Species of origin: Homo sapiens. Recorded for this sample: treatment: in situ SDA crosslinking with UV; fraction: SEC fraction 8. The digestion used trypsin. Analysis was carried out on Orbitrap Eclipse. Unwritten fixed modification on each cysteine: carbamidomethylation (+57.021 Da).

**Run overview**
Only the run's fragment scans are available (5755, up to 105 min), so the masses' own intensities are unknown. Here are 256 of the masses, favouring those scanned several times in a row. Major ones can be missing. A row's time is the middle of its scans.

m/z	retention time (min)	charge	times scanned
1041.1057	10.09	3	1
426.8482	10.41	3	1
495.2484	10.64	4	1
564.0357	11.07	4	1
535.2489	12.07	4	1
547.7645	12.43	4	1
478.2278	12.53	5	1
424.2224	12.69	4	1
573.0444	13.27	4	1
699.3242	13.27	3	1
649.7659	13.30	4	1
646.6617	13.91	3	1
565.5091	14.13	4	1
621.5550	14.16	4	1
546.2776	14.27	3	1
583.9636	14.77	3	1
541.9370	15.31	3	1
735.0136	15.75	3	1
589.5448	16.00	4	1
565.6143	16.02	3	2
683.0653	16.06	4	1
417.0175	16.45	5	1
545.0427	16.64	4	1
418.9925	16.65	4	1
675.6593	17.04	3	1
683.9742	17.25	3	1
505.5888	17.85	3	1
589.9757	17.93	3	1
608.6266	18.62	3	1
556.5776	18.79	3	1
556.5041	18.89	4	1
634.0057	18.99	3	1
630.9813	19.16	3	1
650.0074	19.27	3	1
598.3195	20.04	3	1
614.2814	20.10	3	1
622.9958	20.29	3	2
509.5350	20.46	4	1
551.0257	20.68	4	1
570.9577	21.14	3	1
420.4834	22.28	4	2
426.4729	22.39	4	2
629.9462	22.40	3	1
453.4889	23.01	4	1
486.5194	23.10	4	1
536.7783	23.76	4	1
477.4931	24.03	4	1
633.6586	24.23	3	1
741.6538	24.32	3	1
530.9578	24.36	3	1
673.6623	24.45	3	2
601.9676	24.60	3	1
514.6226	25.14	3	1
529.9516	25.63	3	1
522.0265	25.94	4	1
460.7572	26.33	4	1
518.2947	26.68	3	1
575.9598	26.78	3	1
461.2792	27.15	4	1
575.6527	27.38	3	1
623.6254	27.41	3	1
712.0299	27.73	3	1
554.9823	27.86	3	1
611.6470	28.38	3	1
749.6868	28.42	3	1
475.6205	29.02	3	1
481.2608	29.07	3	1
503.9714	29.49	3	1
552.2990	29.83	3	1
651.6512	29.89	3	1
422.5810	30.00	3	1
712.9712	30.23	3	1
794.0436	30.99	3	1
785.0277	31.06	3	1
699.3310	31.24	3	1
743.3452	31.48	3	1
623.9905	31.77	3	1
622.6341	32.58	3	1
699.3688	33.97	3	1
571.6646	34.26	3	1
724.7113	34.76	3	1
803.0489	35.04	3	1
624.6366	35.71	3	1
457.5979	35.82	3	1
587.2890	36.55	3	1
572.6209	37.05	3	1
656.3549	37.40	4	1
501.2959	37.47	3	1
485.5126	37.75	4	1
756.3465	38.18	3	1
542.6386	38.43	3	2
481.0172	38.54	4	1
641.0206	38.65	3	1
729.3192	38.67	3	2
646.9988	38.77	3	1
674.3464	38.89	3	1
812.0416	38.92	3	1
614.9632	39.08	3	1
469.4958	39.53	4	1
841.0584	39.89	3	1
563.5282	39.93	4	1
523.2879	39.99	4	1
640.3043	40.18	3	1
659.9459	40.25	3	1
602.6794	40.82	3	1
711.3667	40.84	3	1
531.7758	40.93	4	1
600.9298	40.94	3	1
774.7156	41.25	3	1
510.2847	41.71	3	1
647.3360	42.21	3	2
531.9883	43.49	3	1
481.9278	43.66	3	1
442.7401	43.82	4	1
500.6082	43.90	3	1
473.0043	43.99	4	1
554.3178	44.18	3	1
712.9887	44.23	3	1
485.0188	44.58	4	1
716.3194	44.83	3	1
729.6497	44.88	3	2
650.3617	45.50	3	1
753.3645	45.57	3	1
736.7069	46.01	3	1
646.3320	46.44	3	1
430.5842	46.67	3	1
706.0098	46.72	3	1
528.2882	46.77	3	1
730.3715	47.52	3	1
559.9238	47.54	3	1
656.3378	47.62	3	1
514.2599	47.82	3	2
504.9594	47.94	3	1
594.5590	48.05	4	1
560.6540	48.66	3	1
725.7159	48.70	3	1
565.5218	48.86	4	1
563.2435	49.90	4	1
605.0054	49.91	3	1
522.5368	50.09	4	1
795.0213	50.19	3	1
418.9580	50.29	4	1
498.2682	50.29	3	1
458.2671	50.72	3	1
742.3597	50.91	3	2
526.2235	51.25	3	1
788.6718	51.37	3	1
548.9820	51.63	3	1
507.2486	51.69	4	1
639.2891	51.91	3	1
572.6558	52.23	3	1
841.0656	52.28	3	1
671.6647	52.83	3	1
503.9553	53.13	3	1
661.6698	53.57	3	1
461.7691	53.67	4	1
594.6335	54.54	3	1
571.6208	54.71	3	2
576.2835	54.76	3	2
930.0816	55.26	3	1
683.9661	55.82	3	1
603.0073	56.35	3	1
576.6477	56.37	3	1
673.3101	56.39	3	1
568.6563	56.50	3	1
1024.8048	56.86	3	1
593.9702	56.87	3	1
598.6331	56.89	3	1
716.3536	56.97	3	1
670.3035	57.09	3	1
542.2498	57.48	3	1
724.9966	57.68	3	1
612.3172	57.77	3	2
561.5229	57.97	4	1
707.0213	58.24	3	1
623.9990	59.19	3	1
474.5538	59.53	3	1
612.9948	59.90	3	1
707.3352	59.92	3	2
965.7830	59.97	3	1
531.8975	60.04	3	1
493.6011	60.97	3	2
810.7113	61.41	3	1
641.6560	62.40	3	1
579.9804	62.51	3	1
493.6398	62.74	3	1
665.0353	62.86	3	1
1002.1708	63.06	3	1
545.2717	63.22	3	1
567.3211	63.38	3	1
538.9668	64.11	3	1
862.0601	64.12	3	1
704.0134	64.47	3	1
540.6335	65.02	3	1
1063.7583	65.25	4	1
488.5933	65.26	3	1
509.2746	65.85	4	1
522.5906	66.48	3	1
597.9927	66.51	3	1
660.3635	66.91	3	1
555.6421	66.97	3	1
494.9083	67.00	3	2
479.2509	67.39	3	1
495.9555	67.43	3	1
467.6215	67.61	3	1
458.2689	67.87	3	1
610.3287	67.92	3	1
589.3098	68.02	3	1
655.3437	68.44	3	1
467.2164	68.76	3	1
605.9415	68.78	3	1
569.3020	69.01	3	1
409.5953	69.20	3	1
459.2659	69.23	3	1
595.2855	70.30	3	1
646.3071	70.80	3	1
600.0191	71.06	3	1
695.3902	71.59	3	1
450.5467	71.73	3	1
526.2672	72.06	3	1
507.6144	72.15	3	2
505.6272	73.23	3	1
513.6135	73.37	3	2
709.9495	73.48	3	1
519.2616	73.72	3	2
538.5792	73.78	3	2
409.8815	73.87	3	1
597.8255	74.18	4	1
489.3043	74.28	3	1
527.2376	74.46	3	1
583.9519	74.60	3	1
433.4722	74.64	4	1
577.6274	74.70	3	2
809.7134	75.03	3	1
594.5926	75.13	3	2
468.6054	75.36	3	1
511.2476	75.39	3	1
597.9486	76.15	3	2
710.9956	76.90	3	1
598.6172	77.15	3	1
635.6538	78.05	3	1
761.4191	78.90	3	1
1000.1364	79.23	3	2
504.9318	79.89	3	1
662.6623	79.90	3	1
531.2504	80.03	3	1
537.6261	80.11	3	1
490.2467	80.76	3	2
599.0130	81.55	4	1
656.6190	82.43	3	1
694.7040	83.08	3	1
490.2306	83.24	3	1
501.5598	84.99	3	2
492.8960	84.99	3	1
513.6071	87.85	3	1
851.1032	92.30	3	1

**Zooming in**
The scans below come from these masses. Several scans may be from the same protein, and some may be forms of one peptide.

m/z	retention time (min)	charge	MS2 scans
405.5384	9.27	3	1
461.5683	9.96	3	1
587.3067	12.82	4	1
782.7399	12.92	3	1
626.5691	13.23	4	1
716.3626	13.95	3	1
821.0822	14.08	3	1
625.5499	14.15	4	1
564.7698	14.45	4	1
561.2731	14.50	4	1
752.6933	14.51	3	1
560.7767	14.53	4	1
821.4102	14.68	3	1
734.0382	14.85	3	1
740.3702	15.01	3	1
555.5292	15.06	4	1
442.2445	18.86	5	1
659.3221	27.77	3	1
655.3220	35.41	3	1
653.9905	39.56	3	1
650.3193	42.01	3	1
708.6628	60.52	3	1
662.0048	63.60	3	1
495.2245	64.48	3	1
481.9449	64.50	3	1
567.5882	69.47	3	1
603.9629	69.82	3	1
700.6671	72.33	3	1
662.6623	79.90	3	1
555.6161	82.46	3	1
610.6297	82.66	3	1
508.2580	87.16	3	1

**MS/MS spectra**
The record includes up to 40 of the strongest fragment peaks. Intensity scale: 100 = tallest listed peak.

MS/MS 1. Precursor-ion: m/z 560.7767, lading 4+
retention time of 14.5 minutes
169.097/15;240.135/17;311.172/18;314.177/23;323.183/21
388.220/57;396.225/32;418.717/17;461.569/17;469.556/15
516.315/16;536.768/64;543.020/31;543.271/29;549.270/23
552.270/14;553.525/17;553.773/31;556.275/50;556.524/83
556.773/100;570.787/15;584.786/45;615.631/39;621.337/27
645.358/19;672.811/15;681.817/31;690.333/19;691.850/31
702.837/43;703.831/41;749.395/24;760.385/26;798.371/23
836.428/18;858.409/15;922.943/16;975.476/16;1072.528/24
Leading candidate: none found

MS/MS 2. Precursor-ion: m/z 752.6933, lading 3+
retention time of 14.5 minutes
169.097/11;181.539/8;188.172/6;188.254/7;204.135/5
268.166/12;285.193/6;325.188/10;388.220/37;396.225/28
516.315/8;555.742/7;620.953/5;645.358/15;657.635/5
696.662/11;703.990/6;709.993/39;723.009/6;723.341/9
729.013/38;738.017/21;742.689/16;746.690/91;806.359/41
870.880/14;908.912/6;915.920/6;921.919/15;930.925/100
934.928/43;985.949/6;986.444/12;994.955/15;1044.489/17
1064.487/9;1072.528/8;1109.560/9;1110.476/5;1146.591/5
Leading candidate: APVQPQQSPAAAPGGTDEKPSGK with a potassium ion in place of a proton (+37.956 Da) (unlocalised) (40%); or other (60%)
Annotation: {"930.925": "y19^2", "746.690": "prec-H2O^3", "934.928": "b19^2", "729.013": "y22^3", "388.220": "y4", "396.225": "b4", "1044.489": "y21^2", "921.919": "y19-H2O^2", "994.955": "y20^2", "645.358": "y6", "268.166": "b3", "986.444": "y20-NH3^2", "169.097": "b2", "696.662": "y21^3", "325.188": "internal PVQ", "516.315": "y5", "555.742": "y11^2", "985.949": "y20-H2O^2", "1146.591": "b12", "204.135": "y2", "1110.476": "y11"}

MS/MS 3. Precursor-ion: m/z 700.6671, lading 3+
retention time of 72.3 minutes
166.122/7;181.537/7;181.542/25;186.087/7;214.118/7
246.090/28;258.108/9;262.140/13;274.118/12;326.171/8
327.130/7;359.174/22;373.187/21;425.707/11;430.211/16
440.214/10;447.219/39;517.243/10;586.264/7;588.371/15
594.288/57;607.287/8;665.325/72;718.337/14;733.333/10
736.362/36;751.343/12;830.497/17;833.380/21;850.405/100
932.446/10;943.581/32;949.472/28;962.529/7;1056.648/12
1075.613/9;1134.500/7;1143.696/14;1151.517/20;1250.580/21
Leading candidate: MNLASSFVN[Ammonia-loss]GFVNAAFGQDK (70%); or other (30%)
Annotation: {"850.405": "b8", "665.325": "y6", "594.288": "y5", "447.219": "y4", "736.362": "y7", "949.472": "y9", "246.090": "b2", "359.174": "b3", "1250.580": "b12", "833.380": "b8-NH3", "1151.517": "b11", "430.211": "b4", "262.140": "y2", "751.343": "b7", "425.707": "y8^2", "733.333": "b7-H2O", "932.446": "y9-NH3", "517.243": "b5", "186.087": "internal NA", "586.264": "b6-H2O", "214.118": "internal VN", "1134.500": "b11-NH3"}

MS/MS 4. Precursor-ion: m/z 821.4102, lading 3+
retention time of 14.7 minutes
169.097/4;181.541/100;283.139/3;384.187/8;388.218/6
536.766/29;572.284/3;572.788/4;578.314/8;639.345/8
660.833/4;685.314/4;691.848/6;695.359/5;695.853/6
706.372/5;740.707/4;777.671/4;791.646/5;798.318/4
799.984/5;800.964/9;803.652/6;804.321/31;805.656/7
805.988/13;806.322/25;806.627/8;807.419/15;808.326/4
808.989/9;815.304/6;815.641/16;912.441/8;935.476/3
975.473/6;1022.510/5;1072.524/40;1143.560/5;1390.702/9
Leading candidate: DKAPVQPQ[Deamidated]QSPAAAPGGTDEKPSGK (45%); or DKAPVQPQQ[Deamidated]SPAAAPGGTDEKPSGK (40%)
Positional isomers that this scan does not fully resolve.
Annotation under the best match: {"1072.524": "y11", "536.766": "y11^2", "1390.702": "b14", "384.187": "internal QSPA", "912.441": "y19^2", "639.345": "b6", "691.848": "y15^2", "695.853": "b14^2", "975.473": "y10", "388.218": "y4", "1143.560": "y12", "572.788": "y12^2 iso1", "283.139": "internal APGG", "572.284": "y12^2"}

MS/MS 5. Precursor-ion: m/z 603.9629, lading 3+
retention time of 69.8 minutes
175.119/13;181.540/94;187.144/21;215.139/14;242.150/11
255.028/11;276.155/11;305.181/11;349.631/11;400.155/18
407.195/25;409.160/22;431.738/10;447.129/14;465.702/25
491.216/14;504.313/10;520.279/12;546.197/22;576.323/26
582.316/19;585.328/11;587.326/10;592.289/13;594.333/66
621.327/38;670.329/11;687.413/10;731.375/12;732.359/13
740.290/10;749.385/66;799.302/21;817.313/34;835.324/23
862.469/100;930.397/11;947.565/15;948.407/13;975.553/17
Leading candidate: CNGDVTSTILQTIMEK (99%)
Annotation: {"862.469": "y7", "749.385": "y6", "621.327": "y5", "817.313": "b8-H2O", "407.195": "y3", "835.324": "b8", "546.197": "b5", "187.144": "internal TI-CO", "582.316": "y10^2", "975.553": "y8", "215.139": "internal TI", "447.129": "b4", "732.359": "y6-NH3", "948.407": "b9", "520.279": "y4", "731.375": "y6-H2O", "242.150": "internal LQ", "930.397": "b9-H2O", "276.155": "y2", "431.738": "y7^2"}

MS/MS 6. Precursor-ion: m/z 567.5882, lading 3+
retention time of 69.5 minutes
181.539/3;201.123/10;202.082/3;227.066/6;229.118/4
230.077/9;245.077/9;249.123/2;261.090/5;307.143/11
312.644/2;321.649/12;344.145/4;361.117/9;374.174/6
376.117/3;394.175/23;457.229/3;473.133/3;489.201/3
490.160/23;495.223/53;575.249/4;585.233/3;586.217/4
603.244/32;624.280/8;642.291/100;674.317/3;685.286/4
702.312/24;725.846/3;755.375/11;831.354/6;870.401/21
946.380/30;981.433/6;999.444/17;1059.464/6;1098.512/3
Leading candidate: NDMELVEDIFTSCK (99%)
Annotation: {"642.291": "y5", "495.223": "y4", "603.244": "b5", "946.380": "b8", "702.312": "b6", "394.175": "y3", "490.160": "b4", "870.401": "y7", "999.444": "y8", "321.649": "y5^2", "755.375": "y6", "307.143": "y2", "201.123": "internal VE-CO", "230.077": "b2", "245.077": "internal ED", "361.117": "b3", "624.280": "y5-H2O", "831.354": "b7", "1059.464": "b9", "981.433": "y8-H2O", "374.174": "internal MEL", "227.066": "internal ED-H2O", "261.090": "internal ME", "685.286": "b6-NH3", "229.118": "internal VE", "344.145": "internal VED", "586.217": "b5-NH3", "575.249": "a5", "473.133": "b4-NH3", "1098.512": "y9", "489.201": "internal DMEL", "585.233": "b5-H2O", "674.317": "a6", "202.082": "a2", "376.117": "internal DME", "457.229": "internal LVED", "312.644": "y5-H2O^2", "249.123": "internal FT"}

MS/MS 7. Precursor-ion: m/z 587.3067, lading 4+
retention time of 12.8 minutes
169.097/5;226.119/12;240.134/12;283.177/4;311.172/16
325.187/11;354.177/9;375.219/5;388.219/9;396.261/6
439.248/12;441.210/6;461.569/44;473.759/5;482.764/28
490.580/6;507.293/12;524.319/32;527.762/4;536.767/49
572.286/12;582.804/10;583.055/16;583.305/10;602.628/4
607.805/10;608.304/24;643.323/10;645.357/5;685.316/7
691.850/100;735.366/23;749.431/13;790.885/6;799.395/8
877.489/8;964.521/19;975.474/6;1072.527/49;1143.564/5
Leading candidate: KAPVQPQQSPAAAPGGTDEKPSGK (99%)
Annotation: {"691.850": "y15^2", "1072.527": "y11", "536.767": "y11^2", "461.569": "y15^3", "524.319": "b5", "482.764": "b9^2", "608.304": "y19^3", "735.366": "y16^2", "964.521": "b9", "311.172": "internal PAAA", "583.055": "prec-NH3^4", "749.431": "b7", "572.286": "y12^2", "439.248": "b8^2", "240.134": "internal PAA", "226.119": "internal QP", "507.293": "b5-NH3", "325.187": "internal PVQ", "607.805": "y13^2", "583.305": "prec-NH3^4 iso1", "643.323": "y14^2", "582.804": "prec-H2O^4", "354.177": "internal QPQ", "388.219": "y4", "799.395": "y17^2", "877.489": "b8", "975.474": "y10", "790.885": "y17-NH3^2", "396.261": "b4", "490.580": "y16^3", "441.210": "internal PQQS", "1143.564": "y12", "169.097": "internal AP", "375.219": "b7^2", "473.759": "b9-H2O^2", "645.357": "y6", "527.762": "y11-H2O^2"}

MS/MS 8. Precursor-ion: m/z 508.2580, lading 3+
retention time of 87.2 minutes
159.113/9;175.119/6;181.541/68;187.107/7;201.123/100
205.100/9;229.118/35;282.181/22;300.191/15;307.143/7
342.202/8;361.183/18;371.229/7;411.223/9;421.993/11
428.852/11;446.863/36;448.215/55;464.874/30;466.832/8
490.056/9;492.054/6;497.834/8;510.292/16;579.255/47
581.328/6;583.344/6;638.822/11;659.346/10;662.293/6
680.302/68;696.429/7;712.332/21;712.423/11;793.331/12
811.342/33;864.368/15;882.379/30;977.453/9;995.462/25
Leading candidate: DIISVLAMTMSGER (99%)
Annotation: {"201.123": "a2", "680.302": "y6", "448.215": "y4", "579.255": "y5", "229.118": "b2", "811.342": "y7", "882.379": "y8", "995.462": "y9", "282.181": "internal ISV-H2O", "361.183": "y3", "510.292": "b5-H2O", "864.368": "y8-H2O", "300.191": "internal ISV", "793.331": "y7-H2O", "712.423": "b7", "638.822": "y12-H2O^2", "159.113": "internal SV-CO", "977.453": "y9-H2O", "411.223": "b4-H2O", "342.202": "b3", "187.107": "internal SV", "371.229": "internal SVLA", "662.293": "y6-H2O", "175.119": "y1"}

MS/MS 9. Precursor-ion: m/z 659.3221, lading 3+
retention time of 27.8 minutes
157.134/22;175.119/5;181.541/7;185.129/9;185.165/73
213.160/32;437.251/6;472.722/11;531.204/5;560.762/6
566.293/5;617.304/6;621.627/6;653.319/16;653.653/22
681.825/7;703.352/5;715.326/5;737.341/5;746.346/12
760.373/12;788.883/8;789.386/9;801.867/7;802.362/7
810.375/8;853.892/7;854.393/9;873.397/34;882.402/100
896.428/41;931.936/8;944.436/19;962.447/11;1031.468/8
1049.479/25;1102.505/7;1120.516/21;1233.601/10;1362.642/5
Leading candidate: LVGSQEELASW[Oxidation]GHEYVR (90%)
Annotation: {"882.402": "y15^2", "185.165": "a2", "873.397": "y15-H2O^2", "213.160": "b2", "1049.479": "y8", "157.134": "internal LA-CO", "653.653": "prec-H2O^3 iso1", "1120.516": "y9", "944.436": "y7-H2O", "653.319": "prec-H2O^3", "760.373": "y6", "746.346": "y12^2", "472.722": "y7-H2O^2", "962.447": "y7", "1233.601": "y10", "185.129": "internal LA", "854.393": "y14^2 iso1", "1031.468": "y8-H2O", "931.936": "y16^2", "810.375": "y13^2", "802.362": "y13-NH3^2 iso1", "1102.505": "y9-H2O", "853.892": "y14^2", "801.867": "y13-NH3^2", "681.825": "y11^2", "621.627": "y16^3", "617.304": "y10^2", "437.251": "y3", "560.762": "y9^2", "566.293": "y4", "1362.642": "y11", "175.119": "y1", "703.352": "y5", "737.341": "y12-H2O^2"}

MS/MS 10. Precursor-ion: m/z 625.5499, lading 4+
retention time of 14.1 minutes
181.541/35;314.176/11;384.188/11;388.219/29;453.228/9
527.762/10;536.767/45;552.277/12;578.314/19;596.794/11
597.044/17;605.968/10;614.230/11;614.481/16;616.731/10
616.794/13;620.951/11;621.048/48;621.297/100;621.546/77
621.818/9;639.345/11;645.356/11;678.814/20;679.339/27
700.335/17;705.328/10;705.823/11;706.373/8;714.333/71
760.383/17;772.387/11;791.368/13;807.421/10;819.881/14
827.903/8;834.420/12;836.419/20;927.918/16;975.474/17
Leading candidate: not identified

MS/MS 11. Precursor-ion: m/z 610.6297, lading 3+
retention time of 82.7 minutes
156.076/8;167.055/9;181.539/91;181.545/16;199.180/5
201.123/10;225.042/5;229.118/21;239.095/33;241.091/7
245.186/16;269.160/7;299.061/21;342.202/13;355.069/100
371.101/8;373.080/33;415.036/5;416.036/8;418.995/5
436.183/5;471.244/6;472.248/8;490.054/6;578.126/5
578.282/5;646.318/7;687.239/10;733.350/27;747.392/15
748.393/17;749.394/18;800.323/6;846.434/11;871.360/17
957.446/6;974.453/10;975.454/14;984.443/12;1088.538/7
Leading candidate: NECDPALALLSDYVLH (99%)
Annotation: {"733.350": "y6", "871.360": "b8", "984.443": "b9", "846.434": "y7", "687.239": "b6", "156.076": "y1", "646.318": "y5", "269.160": "y2", "800.323": "b7"}

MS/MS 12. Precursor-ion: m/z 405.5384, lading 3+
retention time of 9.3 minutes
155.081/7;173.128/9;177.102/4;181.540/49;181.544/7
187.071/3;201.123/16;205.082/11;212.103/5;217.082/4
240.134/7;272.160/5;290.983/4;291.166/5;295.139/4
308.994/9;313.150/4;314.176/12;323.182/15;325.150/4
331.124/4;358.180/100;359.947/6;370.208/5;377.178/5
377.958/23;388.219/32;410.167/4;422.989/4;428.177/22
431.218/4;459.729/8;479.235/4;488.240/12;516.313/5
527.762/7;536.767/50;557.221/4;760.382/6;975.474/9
Against scan 7, the neutral mass is about 1131.60 Da lighter. Shared peaks include that scan's y4, y10 and y11^2.
Leading candidate: AAPGGTDEKPSGK (99%)
Annotation: {"358.180": "y11^3", "536.767": "y11^2", "388.219": "y4", "428.177": "internal PGGTD", "323.182": "y6^2", "488.240": "y10^2", "314.176": "y6-H2O^2", "975.474": "y10", "459.729": "y9^2", "527.762": "y11-H2O^2", "240.134": "b3", "760.382": "y7", "212.103": "internal PGG", "291.166": "y3", "516.313": "y5", "370.208": "y4-H2O", "479.235": "y10-H2O^2", "557.221": "internal PGGTDE", "431.218": "y8^2", "331.124": "internal GGTD", "313.150": "internal PGGT"}

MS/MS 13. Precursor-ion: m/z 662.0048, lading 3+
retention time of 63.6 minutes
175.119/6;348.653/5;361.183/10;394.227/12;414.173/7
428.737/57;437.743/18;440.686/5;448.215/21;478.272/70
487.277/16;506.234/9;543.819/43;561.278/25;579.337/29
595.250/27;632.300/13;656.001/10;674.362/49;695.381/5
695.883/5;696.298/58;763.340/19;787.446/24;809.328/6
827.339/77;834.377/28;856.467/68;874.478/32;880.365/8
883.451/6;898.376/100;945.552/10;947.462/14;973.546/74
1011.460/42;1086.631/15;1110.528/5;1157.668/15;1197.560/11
Against scan 8, the neutral mass is about 461.24 Da heavier. Shared peaks include that scan's y1, y3 and y4.
Leading candidate: RFAADIISVLAMTM[Oxidation]SGER (99%)
Annotation: {"898.376": "y8", "827.339": "y7", "973.546": "b9", "478.272": "b9-H2O^2", "856.467": "b8-H2O", "696.298": "y6", "428.737": "b8-H2O^2", "674.362": "b6", "543.819": "b10^2", "1011.460": "y9", "874.478": "b8", "579.337": "b11^2", "834.377": "y8-CH4SO", "595.250": "y5", "561.278": "b5", "787.446": "b7", "448.215": "y4", "763.340": "y7-CH4SO", "437.743": "b8^2", "487.277": "b9^2", "1157.668": "b11", "1086.631": "b10", "947.462": "y9-CH4SO", "632.300": "y6-CH4SO", "394.227": "b7^2", "1197.560": "y11", "945.552": "a9", "656.001": "prec-H2O^3", "361.183": "y3", "506.234": "y9^2", "880.365": "y8-H2O", "414.173": "y7^2", "809.328": "y7-H2O", "175.119": "y1", "1110.528": "y10", "348.653": "y6^2", "695.883": "b13^2 iso1", "440.686": "y8-H2O^2", "695.381": "b13^2"}

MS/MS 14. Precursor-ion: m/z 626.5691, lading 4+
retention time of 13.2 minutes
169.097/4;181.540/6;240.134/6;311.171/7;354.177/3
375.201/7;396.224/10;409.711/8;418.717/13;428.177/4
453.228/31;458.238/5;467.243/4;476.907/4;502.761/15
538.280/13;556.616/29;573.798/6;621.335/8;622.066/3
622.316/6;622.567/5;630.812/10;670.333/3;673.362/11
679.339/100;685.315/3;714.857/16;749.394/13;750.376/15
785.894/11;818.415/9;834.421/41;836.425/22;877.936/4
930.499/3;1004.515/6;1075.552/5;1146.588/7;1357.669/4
Leading candidate: APVQPQQSPAAAPGGTDEKPSGKER (65%); or PAVQPQQSPAAAPGGTDEKPSGKER (35%)
Two adjacent residues could be the other way round.
Annotation under the best match: {"679.339": "y13^2", "834.421": "y17^2", "453.228": "y13^3", "556.616": "y17^3", "836.425": "b8", "714.857": "y14^2", "750.376": "y15^2", "749.394": "b7", "785.894": "y16^2", "673.362": "y6", "630.812": "y12^2", "396.224": "b4", "818.415": "b8-H2O", "621.335": "b6", "1146.588": "b12", "311.171": "internal PAAA", "1004.515": "b10", "622.316": "prec-NH3^4", "240.134": "internal PAA", "622.567": "prec-NH3^4 iso1", "1075.552": "b11", "476.907": "y14^3", "428.177": "internal PGGTD", "169.097": "b2", "877.936": "y18^2", "670.333": "y13-H2O^2", "930.499": "y8", "622.066": "prec-H2O^4", "354.177": "internal QPQ"}

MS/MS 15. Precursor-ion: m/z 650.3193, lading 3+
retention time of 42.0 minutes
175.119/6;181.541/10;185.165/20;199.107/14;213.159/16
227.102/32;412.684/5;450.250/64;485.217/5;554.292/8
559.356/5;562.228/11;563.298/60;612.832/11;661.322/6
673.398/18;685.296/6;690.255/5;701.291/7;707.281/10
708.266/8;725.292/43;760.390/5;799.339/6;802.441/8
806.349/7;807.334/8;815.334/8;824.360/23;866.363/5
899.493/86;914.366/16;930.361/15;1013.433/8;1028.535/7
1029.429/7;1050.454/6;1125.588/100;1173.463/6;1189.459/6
Leading candidate: TSCVNYVPEPENSALLR (99%)
Annotation: {"1125.588": "y10", "899.493": "y8", "450.250": "y8^2", "563.298": "y10^2", "725.292": "b6", "227.102": "internal PE", "824.360": "b7", "673.398": "y6", "199.107": "internal PE-CO", "562.228": "b5", "612.832": "y11^2", "707.281": "b6-H2O", "807.334": "b7-NH3", "708.266": "b6-NH3", "554.292": "y10-H2O^2", "802.441": "y7", "1028.535": "y9", "806.349": "b7-H2O", "175.119": "y1", "1050.454": "b9", "559.356": "y5"}

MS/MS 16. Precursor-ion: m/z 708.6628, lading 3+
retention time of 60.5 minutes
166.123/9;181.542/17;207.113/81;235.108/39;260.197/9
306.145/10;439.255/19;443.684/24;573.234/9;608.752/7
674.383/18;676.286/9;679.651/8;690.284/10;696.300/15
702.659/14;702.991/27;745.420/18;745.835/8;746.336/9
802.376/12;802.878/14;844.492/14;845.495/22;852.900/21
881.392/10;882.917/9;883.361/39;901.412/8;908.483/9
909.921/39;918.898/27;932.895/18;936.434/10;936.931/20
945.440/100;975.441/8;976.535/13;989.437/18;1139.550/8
Leading candidate: SFANTLVDVCAYAGSGNVLK with a calcium ion in place of two protons (+37.947 Da) (unlocalised) (90%)
Annotation: {"945.440": "y18^2", "207.113": "a2", "235.108": "b2", "909.921": "y17^2", "702.991": "prec-NH3^3", "852.900": "y16^2", "936.931": "y18-NH3^2", "674.383": "y7", "745.420": "y8", "696.300": "y13^2", "702.659": "prec-H2O^3", "802.878": "y15^2 iso1", "802.376": "y15^2", "936.434": "y18-H2O^2", "306.145": "b3", "746.336": "y14^2 iso1", "908.483": "y9", "260.197": "y2", "1139.550": "y11", "745.835": "y14^2", "901.412": "y17-NH3^2", "679.651": "y19^3"}

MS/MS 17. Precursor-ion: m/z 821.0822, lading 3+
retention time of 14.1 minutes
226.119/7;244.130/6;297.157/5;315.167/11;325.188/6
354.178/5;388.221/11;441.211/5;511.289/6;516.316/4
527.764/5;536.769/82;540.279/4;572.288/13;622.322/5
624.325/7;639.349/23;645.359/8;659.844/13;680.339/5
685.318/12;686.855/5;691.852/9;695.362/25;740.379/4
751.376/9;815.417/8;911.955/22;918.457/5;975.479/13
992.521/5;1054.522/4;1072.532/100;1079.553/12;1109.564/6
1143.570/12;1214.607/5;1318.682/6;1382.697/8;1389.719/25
Against scan 7, the neutral mass is about 115.03 Da heavier. The peaks in common include scan 7's y4, y6, y10, y11, y11^2, y12, y12^2 and y15^2. Shifted by that mass, divided by the ion's charge: scan 7's b4 to 511.289 (b5 here), b5 to 639.349 (b6 here), b8 to 992.521 (b9 here), b9 to 1079.553 (b10 here), b9^2 to 540.279 (b10^2 here).
Leading candidate: DKAPVQPQQSPAAAPGGTDEKPSGK (99%)
Annotation: {"1072.532": "y11", "536.769": "y11^2", "1389.719": "b14", "695.362": "b14^2", "639.349": "b6", "911.955": "y19^2", "659.844": "b13^2", "975.479": "y10", "572.288": "y12^2", "1143.570": "y12", "1079.553": "b10", "388.221": "y4", "315.167": "b3", "691.852": "y15^2", "815.417": "prec-NH3^3", "1382.697": "y15", "645.359": "y6", "226.119": "b2-H2O", "624.325": "b12^2", "244.130": "b2", "325.188": "internal PVQ", "1318.682": "b13", "511.289": "b5", "1109.564": "y23^2", "1214.607": "y13", "527.764": "y11-H2O^2", "441.211": "internal PQQS", "992.521": "b9", "918.457": "y9", "354.178": "internal QPQ", "686.855": "b14-NH3^2", "297.157": "b3-H2O", "622.322": "b6-NH3", "1054.522": "y11-H2O", "540.279": "b10^2", "516.316": "y5"}

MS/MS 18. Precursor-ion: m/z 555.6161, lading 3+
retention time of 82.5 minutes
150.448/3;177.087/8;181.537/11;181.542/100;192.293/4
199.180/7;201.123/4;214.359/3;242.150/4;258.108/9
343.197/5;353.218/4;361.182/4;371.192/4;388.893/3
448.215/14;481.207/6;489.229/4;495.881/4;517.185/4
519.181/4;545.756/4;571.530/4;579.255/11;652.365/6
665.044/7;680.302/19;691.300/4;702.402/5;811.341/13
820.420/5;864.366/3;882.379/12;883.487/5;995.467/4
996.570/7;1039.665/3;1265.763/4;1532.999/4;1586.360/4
Against scan 8, this peptide measures about 142.07 Da heavier. The peaks in common include that scan's y3, y4, y5, y6, y7, y8 and y9. Moved by the same mass: scan 8's b2 to 371.192 (b4 here).
Leading candidate: AADIISVLAMTMSGER (99%)
Annotation: {"680.302": "y6", "448.215": "y4", "811.341": "y7", "882.379": "y8", "579.255": "y5", "258.108": "b3", "652.365": "b7-H2O", "343.197": "a4", "361.182": "y3", "371.192": "b4", "995.467": "y9", "489.229": "y9-H2O^2", "864.366": "y8-H2O"}

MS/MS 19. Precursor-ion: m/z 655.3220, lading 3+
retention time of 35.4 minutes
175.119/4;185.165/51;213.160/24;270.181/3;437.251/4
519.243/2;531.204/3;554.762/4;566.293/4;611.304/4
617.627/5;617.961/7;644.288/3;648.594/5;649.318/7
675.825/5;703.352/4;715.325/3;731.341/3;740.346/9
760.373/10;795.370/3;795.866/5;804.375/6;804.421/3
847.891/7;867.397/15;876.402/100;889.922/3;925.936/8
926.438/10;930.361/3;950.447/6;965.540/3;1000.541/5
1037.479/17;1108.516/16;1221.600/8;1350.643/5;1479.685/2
Relative to scan 9, the neutral mass is about 12.00 Da lighter. The peaks in common include scan 9's b2, y1, y3, y4, y5 and y6. Moved by the same mass, divided by the ion's charge: scan 9's y7 to 950.447, y8 to 1037.479, y9 to 1108.516, y9^2 to 554.762, y10 to 1221.600.
Leading candidate: LVGSQEELASW[Trp->Kynurenin]GHEYVR (90%)
Annotation: {"876.402": "y15^2", "185.165": "a2", "213.160": "b2", "1037.479": "y8", "1108.516": "y9", "867.397": "y15-H2O^2", "926.438": "y16^2 iso1", "760.373": "y6", "740.346": "y12^2", "925.936": "y16^2", "1221.600": "y10", "649.318": "prec-H2O^3", "617.961": "y16^3 iso1", "847.891": "y14^2", "950.447": "y7", "804.375": "y13^2", "795.866": "y13-NH3^2", "617.627": "y16^3", "675.825": "y11^2", "1350.643": "y11", "566.293": "y4", "611.304": "y10^2", "437.251": "y3", "175.119": "y1", "554.762": "y9^2", "703.352": "y5", "270.181": "b3", "731.341": "y12-H2O^2", "795.370": "y13-H2O^2", "1479.685": "y12", "519.243": "y8^2"}

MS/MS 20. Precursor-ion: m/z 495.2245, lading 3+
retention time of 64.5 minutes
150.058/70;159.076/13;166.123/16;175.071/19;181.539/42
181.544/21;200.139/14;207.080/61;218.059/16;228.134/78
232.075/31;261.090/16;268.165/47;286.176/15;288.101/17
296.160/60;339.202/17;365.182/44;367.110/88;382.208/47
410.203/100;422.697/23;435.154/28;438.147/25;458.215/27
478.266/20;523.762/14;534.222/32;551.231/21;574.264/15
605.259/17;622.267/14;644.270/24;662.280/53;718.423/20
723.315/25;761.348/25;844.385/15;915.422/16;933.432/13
Leading candidate: SSMEVAGVTALACGM (99%)
Annotation: {"367.110": "y3", "228.134": "internal VAG", "150.058": "y1", "207.080": "y2", "662.280": "b7", "268.165": "internal TAL-H2O", "534.222": "b5", "232.075": "internal AC", "435.154": "b4", "438.147": "y4", "761.348": "b8", "723.315": "y7", "644.270": "b7-H2O", "551.231": "y5", "175.071": "b2", "605.259": "b6", "288.101": "b3-H2O", "218.059": "internal CG", "261.090": "internal ME", "915.422": "b10-H2O", "286.176": "internal TAL", "844.385": "b9-H2O", "622.267": "y6", "933.432": "b10"}

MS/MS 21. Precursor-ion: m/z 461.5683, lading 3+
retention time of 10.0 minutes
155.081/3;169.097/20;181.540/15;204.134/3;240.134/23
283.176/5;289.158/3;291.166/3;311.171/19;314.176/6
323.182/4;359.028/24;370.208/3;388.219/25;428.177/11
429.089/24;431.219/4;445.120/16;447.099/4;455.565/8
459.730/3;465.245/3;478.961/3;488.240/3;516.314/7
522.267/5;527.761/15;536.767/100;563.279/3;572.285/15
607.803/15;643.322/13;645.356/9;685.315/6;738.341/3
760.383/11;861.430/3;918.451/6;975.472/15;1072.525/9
Against scan 12, this peptide measures about 168.09 Da heavier. The peaks in common include scan 12's y5, y6^2, y7, y8^2, y9^2, y10, y10^2 and y11^2.
Leading candidate: PAAAPGGTDEKPSGK (99%)
Annotation: {"536.767": "y11^2", "388.219": "y4", "240.134": "b3", "169.097": "b2", "311.171": "b4", "607.803": "y13^2", "527.761": "y11-H2O^2", "975.472": "y10", "572.285": "y12^2", "643.322": "y14^2", "760.383": "y7", "428.177": "internal PGGTD", "645.356": "y6", "1072.525": "y11", "455.565": "prec-H2O^3", "516.314": "y5", "314.176": "y6-H2O^2", "918.451": "y9", "522.267": "b7", "283.176": "a4", "323.182": "y6^2", "431.219": "y8^2", "204.134": "y2", "488.240": "y10^2", "563.279": "y12-H2O^2", "459.730": "y9^2", "738.341": "b9", "861.430": "y8", "291.166": "y3", "370.208": "y4-H2O", "465.245": "b6", "155.081": "internal PG"}

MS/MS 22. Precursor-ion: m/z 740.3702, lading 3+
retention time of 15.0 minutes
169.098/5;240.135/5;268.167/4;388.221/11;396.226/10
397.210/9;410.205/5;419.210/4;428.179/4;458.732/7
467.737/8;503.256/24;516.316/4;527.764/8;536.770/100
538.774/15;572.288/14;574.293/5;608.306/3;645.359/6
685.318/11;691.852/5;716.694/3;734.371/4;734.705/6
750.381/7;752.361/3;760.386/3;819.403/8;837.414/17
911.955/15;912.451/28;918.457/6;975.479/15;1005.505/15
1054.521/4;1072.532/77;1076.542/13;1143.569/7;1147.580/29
Leading candidate: APVQ[Deamidated]PQQSPAAAPGGTDEKPSGK (45%); or APVQPQ[Deamidated]QSPAAAPGGTDEKPSGK (25%); or APVQPQQ[Deamidated]SPAAAPGGTDEKPSGK (20%); or PAVQ[Deamidated]PQQSPAAAPGGTDEKPSGK (10%)
Annotation under the best match: {"536.770": "y11^2", "1072.532": "y11", "1147.580": "b12", "912.451": "y19^2 iso1", "837.414": "b8", "1005.505": "b10", "911.955": "y19^2", "975.479": "y10", "572.288": "y12^2", "1076.542": "b11", "388.221": "y4", "397.210": "b4", "819.403": "b8-H2O", "527.764": "y11-H2O^2", "750.381": "b7", "1143.569": "y12", "645.359": "y6", "918.457": "y9", "734.705": "prec-H2O^3 iso1", "169.098": "b2", "240.135": "internal PAA", "691.852": "y15^2", "268.167": "b3", "516.316": "y5", "428.179": "internal PGGTD", "1054.521": "y11-H2O", "734.371": "prec-H2O^3", "760.386": "y7", "716.694": "y22^3"}

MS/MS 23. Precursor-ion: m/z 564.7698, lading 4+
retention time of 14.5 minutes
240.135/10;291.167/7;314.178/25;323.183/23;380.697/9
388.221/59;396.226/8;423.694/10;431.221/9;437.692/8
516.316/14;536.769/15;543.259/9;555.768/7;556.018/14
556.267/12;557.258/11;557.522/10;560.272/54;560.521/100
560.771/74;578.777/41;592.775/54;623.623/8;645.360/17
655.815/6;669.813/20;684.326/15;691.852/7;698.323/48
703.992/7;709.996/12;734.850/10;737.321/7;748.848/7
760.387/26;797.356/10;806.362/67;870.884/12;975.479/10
Leading candidate: not identified

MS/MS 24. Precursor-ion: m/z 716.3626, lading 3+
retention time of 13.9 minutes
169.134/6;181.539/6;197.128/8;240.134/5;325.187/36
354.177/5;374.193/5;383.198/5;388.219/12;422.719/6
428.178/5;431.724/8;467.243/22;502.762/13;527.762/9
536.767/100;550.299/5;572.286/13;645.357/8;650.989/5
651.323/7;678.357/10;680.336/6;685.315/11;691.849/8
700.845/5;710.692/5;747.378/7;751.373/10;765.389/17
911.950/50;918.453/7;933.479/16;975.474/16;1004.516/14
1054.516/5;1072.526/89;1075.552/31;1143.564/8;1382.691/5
Relative to scan 7, this peptide measures about 199.13 Da lighter. Recurring here: that scan's y4, y6, y10, y11, y11^2, y12, y12^2 and y15^2. Moved by the same mass: that scan's b4 to 197.128 (b2 here), b5 to 325.187 (b3 here), b7 to 550.299 (b5 here), b8 to 678.357 (b6 here), b9 to 765.389 (b7 here).
Leading candidate: PVQPQQSPAAAPGGTDEKPSGK (99%)
Annotation: {"536.767": "y11^2", "1072.526": "y11", "911.950": "y19^2", "325.187": "b3", "1075.552": "b11", "765.389": "b7", "933.479": "b9", "975.474": "y10", "1004.516": "b10", "572.286": "y12^2", "388.219": "y4", "678.357": "b6", "527.762": "y11-H2O^2", "645.357": "y6", "1143.564": "y12", "691.849": "y15^2", "197.128": "b2", "651.323": "y20^3 iso1", "918.453": "y9", "747.378": "b7-H2O", "169.134": "a2", "354.177": "internal QPQ", "428.178": "internal PGGTD", "650.989": "y20^3", "1054.516": "y11-H2O", "240.134": "internal PAA", "710.692": "prec-NH3^3", "550.299": "b5", "1382.691": "y15"}

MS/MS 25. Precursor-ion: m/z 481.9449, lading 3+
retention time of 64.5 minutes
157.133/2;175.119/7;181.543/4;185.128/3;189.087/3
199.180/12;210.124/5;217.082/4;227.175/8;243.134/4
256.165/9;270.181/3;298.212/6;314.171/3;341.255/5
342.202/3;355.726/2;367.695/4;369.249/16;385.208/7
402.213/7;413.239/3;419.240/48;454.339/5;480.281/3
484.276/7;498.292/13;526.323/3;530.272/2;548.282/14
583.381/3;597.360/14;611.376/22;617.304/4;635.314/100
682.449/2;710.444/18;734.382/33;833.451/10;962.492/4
Leading candidate: ILAALEVVSEPFR (99%)
Annotation: {"635.314": "y5", "419.240": "y3", "734.382": "y6", "611.376": "b6", "710.444": "b7", "369.249": "b4", "548.282": "y4", "199.180": "a2", "833.451": "y7", "256.165": "internal LAA", "227.175": "b2", "385.208": "internal AALE", "402.213": "y3-NH3", "175.119": "y1", "298.212": "b3", "341.255": "a4", "210.124": "y3^2", "962.492": "y8", "217.082": "internal SE", "367.695": "y6^2", "243.134": "internal LE", "617.304": "y5-H2O", "185.128": "internal LA", "314.171": "internal ALE", "583.381": "a6", "413.239": "internal ALEV", "189.087": "internal SE-CO", "342.202": "internal LEV", "682.449": "a7", "530.272": "y4-H2O", "157.133": "internal LA-CO"}

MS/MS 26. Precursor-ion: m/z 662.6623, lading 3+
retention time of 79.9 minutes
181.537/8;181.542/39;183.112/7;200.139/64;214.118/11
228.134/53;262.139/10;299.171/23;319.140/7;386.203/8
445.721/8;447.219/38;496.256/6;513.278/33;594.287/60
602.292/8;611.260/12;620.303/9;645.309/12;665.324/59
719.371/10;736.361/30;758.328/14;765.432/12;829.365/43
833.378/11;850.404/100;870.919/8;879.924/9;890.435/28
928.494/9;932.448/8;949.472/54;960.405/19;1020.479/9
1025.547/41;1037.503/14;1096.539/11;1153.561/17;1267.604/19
Leading candidate: NLASSFVNGFVNAAFGQDK (99%)
Annotation: {"850.404": "y8", "200.139": "a2", "594.287": "y5", "665.324": "y6", "949.472": "y9", "228.134": "b2", "447.219": "y4", "736.361": "y7", "890.435": "b9", "299.171": "b3", "1267.604": "y12", "1153.561": "y11", "1037.503": "b10", "1096.539": "y10", "214.118": "internal VN", "833.378": "y8-NH3", "719.371": "b7", "262.139": "y2", "620.303": "b6", "879.924": "y17^2", "1020.479": "b10-NH3", "602.292": "b6-H2O", "386.203": "b4", "870.919": "y17-H2O^2", "932.448": "y9-NH3", "319.140": "internal NGF"}

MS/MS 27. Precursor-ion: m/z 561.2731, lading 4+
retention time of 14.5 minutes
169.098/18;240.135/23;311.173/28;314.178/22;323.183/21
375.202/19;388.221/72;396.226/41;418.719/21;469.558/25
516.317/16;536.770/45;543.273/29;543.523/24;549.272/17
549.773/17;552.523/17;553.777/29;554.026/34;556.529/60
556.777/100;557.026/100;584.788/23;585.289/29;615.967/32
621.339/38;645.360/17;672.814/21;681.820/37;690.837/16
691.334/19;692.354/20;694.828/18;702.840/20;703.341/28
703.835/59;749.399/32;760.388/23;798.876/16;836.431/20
Leading candidate: no reliable match

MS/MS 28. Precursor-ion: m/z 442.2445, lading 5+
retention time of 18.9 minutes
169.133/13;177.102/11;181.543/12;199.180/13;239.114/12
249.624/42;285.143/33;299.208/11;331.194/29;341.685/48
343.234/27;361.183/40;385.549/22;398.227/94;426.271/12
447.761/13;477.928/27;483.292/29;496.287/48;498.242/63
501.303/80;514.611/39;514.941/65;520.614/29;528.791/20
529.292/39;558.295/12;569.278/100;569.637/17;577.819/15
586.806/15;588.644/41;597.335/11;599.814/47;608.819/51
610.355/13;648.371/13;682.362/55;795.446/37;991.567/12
Leading candidate: KTITGFQTHTTPVLLAHGER (99%)
Annotation: {"569.278": "y5", "398.227": "y7^2", "501.303": "b5", "498.242": "y4", "682.362": "y6", "608.819": "b11^2", "496.287": "y9^2", "341.685": "y6^2", "599.814": "b11-H2O^2", "249.624": "y4^2", "588.644": "y16^3", "361.183": "y3", "795.446": "y7", "285.143": "y5^2", "520.614": "y14^3", "331.194": "y9^3", "483.292": "b5-H2O", "477.928": "y13^3", "343.234": "b3", "569.637": "y15^3", "447.761": "y8^2", "648.371": "b6", "426.271": "b4-H2O", "239.114": "internal TH", "558.295": "b10^2", "991.567": "y9", "597.335": "y11^2"}

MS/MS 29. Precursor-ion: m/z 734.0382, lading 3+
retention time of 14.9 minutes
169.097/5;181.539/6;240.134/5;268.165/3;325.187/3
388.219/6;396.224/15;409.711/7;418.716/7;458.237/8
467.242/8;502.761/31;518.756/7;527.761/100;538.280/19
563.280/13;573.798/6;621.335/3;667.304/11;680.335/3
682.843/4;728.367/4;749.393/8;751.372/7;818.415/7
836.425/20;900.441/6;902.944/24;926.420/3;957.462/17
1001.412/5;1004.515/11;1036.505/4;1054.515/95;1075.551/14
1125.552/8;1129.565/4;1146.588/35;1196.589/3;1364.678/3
Leading candidate: none found

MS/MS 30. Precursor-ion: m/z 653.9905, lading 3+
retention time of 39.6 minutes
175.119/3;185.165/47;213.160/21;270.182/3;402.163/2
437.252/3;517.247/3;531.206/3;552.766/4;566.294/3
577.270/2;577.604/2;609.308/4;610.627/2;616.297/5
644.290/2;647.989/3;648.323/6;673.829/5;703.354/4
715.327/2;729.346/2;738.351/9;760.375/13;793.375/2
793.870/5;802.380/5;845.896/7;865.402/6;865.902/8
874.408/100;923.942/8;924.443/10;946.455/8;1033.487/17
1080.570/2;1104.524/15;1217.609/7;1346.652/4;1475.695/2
Against scan 19, the neutral mass is about 3.99 Da lighter. Recurring here: that scan's b2, b3, y1, y3, y4, y5 and y6. Shifted by that mass, divided by the ion's charge: that scan's y7 to 946.455, y8 to 1033.487, y8^2 to 517.247, y9 to 1104.524, y9^2 to 552.766.
Leading candidate: LVGSQEELASWGHEYVR (99%)
Annotation: {"874.408": "y15^2", "185.165": "a2", "213.160": "b2", "1033.487": "y8", "1104.524": "y9", "760.375": "y6", "924.443": "y16^2 iso1", "738.351": "y12^2", "946.455": "y7", "865.902": "y15-NH3^2", "923.942": "y16^2", "845.896": "y14^2", "1217.609": "y10", "865.402": "y15-H2O^2", "648.323": "prec-NH3^3", "802.380": "y13^2", "616.297": "y16^3", "673.829": "y11^2", "793.870": "y13-NH3^2", "703.354": "y5", "609.308": "y10^2", "1346.652": "y11", "552.766": "y9^2", "566.294": "y4", "647.989": "prec-H2O^3", "437.252": "y3", "517.247": "y8^2", "270.182": "b3", "175.119": "y1", "1475.695": "y12", "402.163": "internal GSQE", "729.346": "y12-H2O^2", "793.375": "y13-H2O^2"}

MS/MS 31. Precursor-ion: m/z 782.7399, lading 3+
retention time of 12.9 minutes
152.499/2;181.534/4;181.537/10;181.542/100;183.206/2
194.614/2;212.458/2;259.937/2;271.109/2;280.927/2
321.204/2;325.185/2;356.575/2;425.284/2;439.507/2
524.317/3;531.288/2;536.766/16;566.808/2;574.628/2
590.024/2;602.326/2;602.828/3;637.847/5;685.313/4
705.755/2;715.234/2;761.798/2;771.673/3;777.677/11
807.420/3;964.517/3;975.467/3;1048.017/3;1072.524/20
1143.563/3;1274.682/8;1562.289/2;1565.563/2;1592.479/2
Same neutral mass as scan 7, in a different charge state and at about the same time. Recurring here: scan 7's b5, b9, y10, y11, y11^2 and y12.
Leading candidate: KAPVQPQQSPAAAPGGTDEKPSGK (90%)
Annotation: {"1072.524": "y11", "536.766": "y11^2", "1274.682": "b13", "637.847": "b13^2", "964.517": "b9", "975.467": "y10", "524.317": "b5", "1143.563": "y12", "602.828": "b12^2 iso1", "566.808": "b11^2", "531.288": "b10^2", "325.185": "internal PVQ", "602.326": "b12^2", "194.614": "y4^2"}

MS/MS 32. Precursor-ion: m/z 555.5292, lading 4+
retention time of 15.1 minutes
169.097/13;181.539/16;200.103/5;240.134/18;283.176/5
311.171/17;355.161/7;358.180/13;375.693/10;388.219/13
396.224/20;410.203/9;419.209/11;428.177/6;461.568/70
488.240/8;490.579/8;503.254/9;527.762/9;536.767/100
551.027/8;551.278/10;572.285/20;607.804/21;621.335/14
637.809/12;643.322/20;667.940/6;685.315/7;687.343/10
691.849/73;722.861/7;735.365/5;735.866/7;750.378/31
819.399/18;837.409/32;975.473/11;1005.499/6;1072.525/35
Compared with scan 24, this peptide measures about 72.02 Da heavier. The peaks in common include that scan's y4, y10, y11, y11^2, y12^2 and y15^2. Shifted by that mass: scan 24's b6 to 750.378 (b7 here), b7 to 837.409 (b8 here), b9 to 1005.499 (b10 here).
Leading candidate: APVQPQQ[Deamidated]SPAAAPGGTDEKPSGK (70%); or APVQPQ[Deamidated]QSPAAAPGGTDEKPSGK (15%); or PAVQPQQ[Deamidated]SPAAAPGGTDEKPSGK (10%)
Annotation under the best match: {"536.767": "y11^2", "691.849": "y15^2", "461.568": "y15^3", "1072.525": "y11", "837.409": "b8", "750.378": "b7", "607.804": "y13^2", "572.285": "y12^2", "643.322": "y14^2", "396.224": "b4", "819.399": "b8-H2O", "240.134": "internal PAA", "311.171": "internal PAAA", "621.335": "b6", "358.180": "y11^3", "388.219": "y4", "169.097": "b2", "975.473": "y10", "551.278": "prec-NH3^4", "527.762": "y11-H2O^2", "490.579": "y16^3", "488.240": "y10^2", "551.027": "prec-H2O^4", "355.161": "internal PQQ[Deamidated]", "735.866": "y16^2 iso1", "428.177": "internal PGGTD", "1005.499": "b10", "735.365": "y16^2"}

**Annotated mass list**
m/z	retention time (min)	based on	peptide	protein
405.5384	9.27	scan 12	AAPGGTDEKPSGK	PSMD2
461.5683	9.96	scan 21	PAAAPGGTDEKPSGK	PSMD2
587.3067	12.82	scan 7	KAPVQPQQSPAAAPGGTDEKPSGK	PSMD2
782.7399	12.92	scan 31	KAPVQPQQSPAAAPGGTDEKPSGK	PSMD2
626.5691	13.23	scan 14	APVQPQQSPAAAPGGTDEKPSGKER (uncertain)	PSMD2, if the peptide is right
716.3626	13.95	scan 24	PVQPQQSPAAAPGGTDEKPSGK	PSMD2
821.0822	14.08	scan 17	DKAPVQPQQSPAAAPGGTDEKPSGK	PSMD2
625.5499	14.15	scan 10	not assigned	-
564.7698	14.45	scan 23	not assigned	-
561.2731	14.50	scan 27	not assigned	-
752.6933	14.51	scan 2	APVQPQQSPAAAPGGTDEKPSGK, carrying a potassium ion in place of a proton (+37.956 Da) at an undetermined site (only a guess)	PSMD2, if the peptide is right
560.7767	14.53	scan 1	not assigned	-
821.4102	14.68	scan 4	DKAPVQPQ[Deamidated]QSPAAAPGGTDEKPSGK (site uncertain)	PSMD2
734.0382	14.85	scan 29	not assigned	-
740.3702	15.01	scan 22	APVQ[Deamidated]PQQSPAAAPGGTDEKPSGK (site uncertain)	PSMD2
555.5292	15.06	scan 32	APVQPQQ[Deamidated]SPAAAPGGTDEKPSGK (site uncertain)	PSMD2
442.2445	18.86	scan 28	KTITGFQTHTTPVLLAHGER	PSMD2
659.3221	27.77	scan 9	LVGSQEELASW[Oxidation]GHEYVR	PSMD2
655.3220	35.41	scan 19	LVGSQEELASW[Trp->Kynurenin]GHEYVR	PSMD2
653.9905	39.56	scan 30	LVGSQEELASWGHEYVR	PSMD2
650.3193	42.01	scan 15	TSCVNYVPEPENSALLR	PSMD2
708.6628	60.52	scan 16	SFANTLVDVCAYAGSGNVLK + a calcium ion in place of two protons (+37.947 Da) (site open)	PSMD2
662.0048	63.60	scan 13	RFAADIISVLAMTM[Oxidation]SGER	PSMD2
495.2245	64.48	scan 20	SSMEVAGVTALACGM	PSMD2
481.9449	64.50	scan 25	ILAALEVVSEPFR	PSMD2
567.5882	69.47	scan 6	NDMELVEDIFTSCK	PSMD2
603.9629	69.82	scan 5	CNGDVTSTILQTIMEK	PSMD2
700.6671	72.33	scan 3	MNLASSFVN[Ammonia-loss]GFVNAAFGQDK (uncertain)	PSMD2, if the peptide is right
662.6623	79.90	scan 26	NLASSFVNGFVNAAFGQDK	PSMD2
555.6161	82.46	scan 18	AADIISVLAMTMSGER	PSMD2
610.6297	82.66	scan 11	NECDPALALLSDYVLH	PSMD2
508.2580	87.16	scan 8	DIISVLAMTMSGER	PSMD2

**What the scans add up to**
- Scans 4, 5, 6, 7, 8, 9, 11, 12, 13, 15, 16, 17, 18, 19, 20, 21, 22, 24, 25, 26, 28, 30, 31 and 32: 19 peptides of 26S proteasome non-ATPase regulatory subunit 2 (PSMD2, Q13200). These scans cover residues 7-31, 120-137, 144-160, 234-250, 273-286, 371-389, 457-472, 510-524, 530-545, 576-608 and 860-879 of its 908 residues. Scans 2, 3 and 14 may belong here too.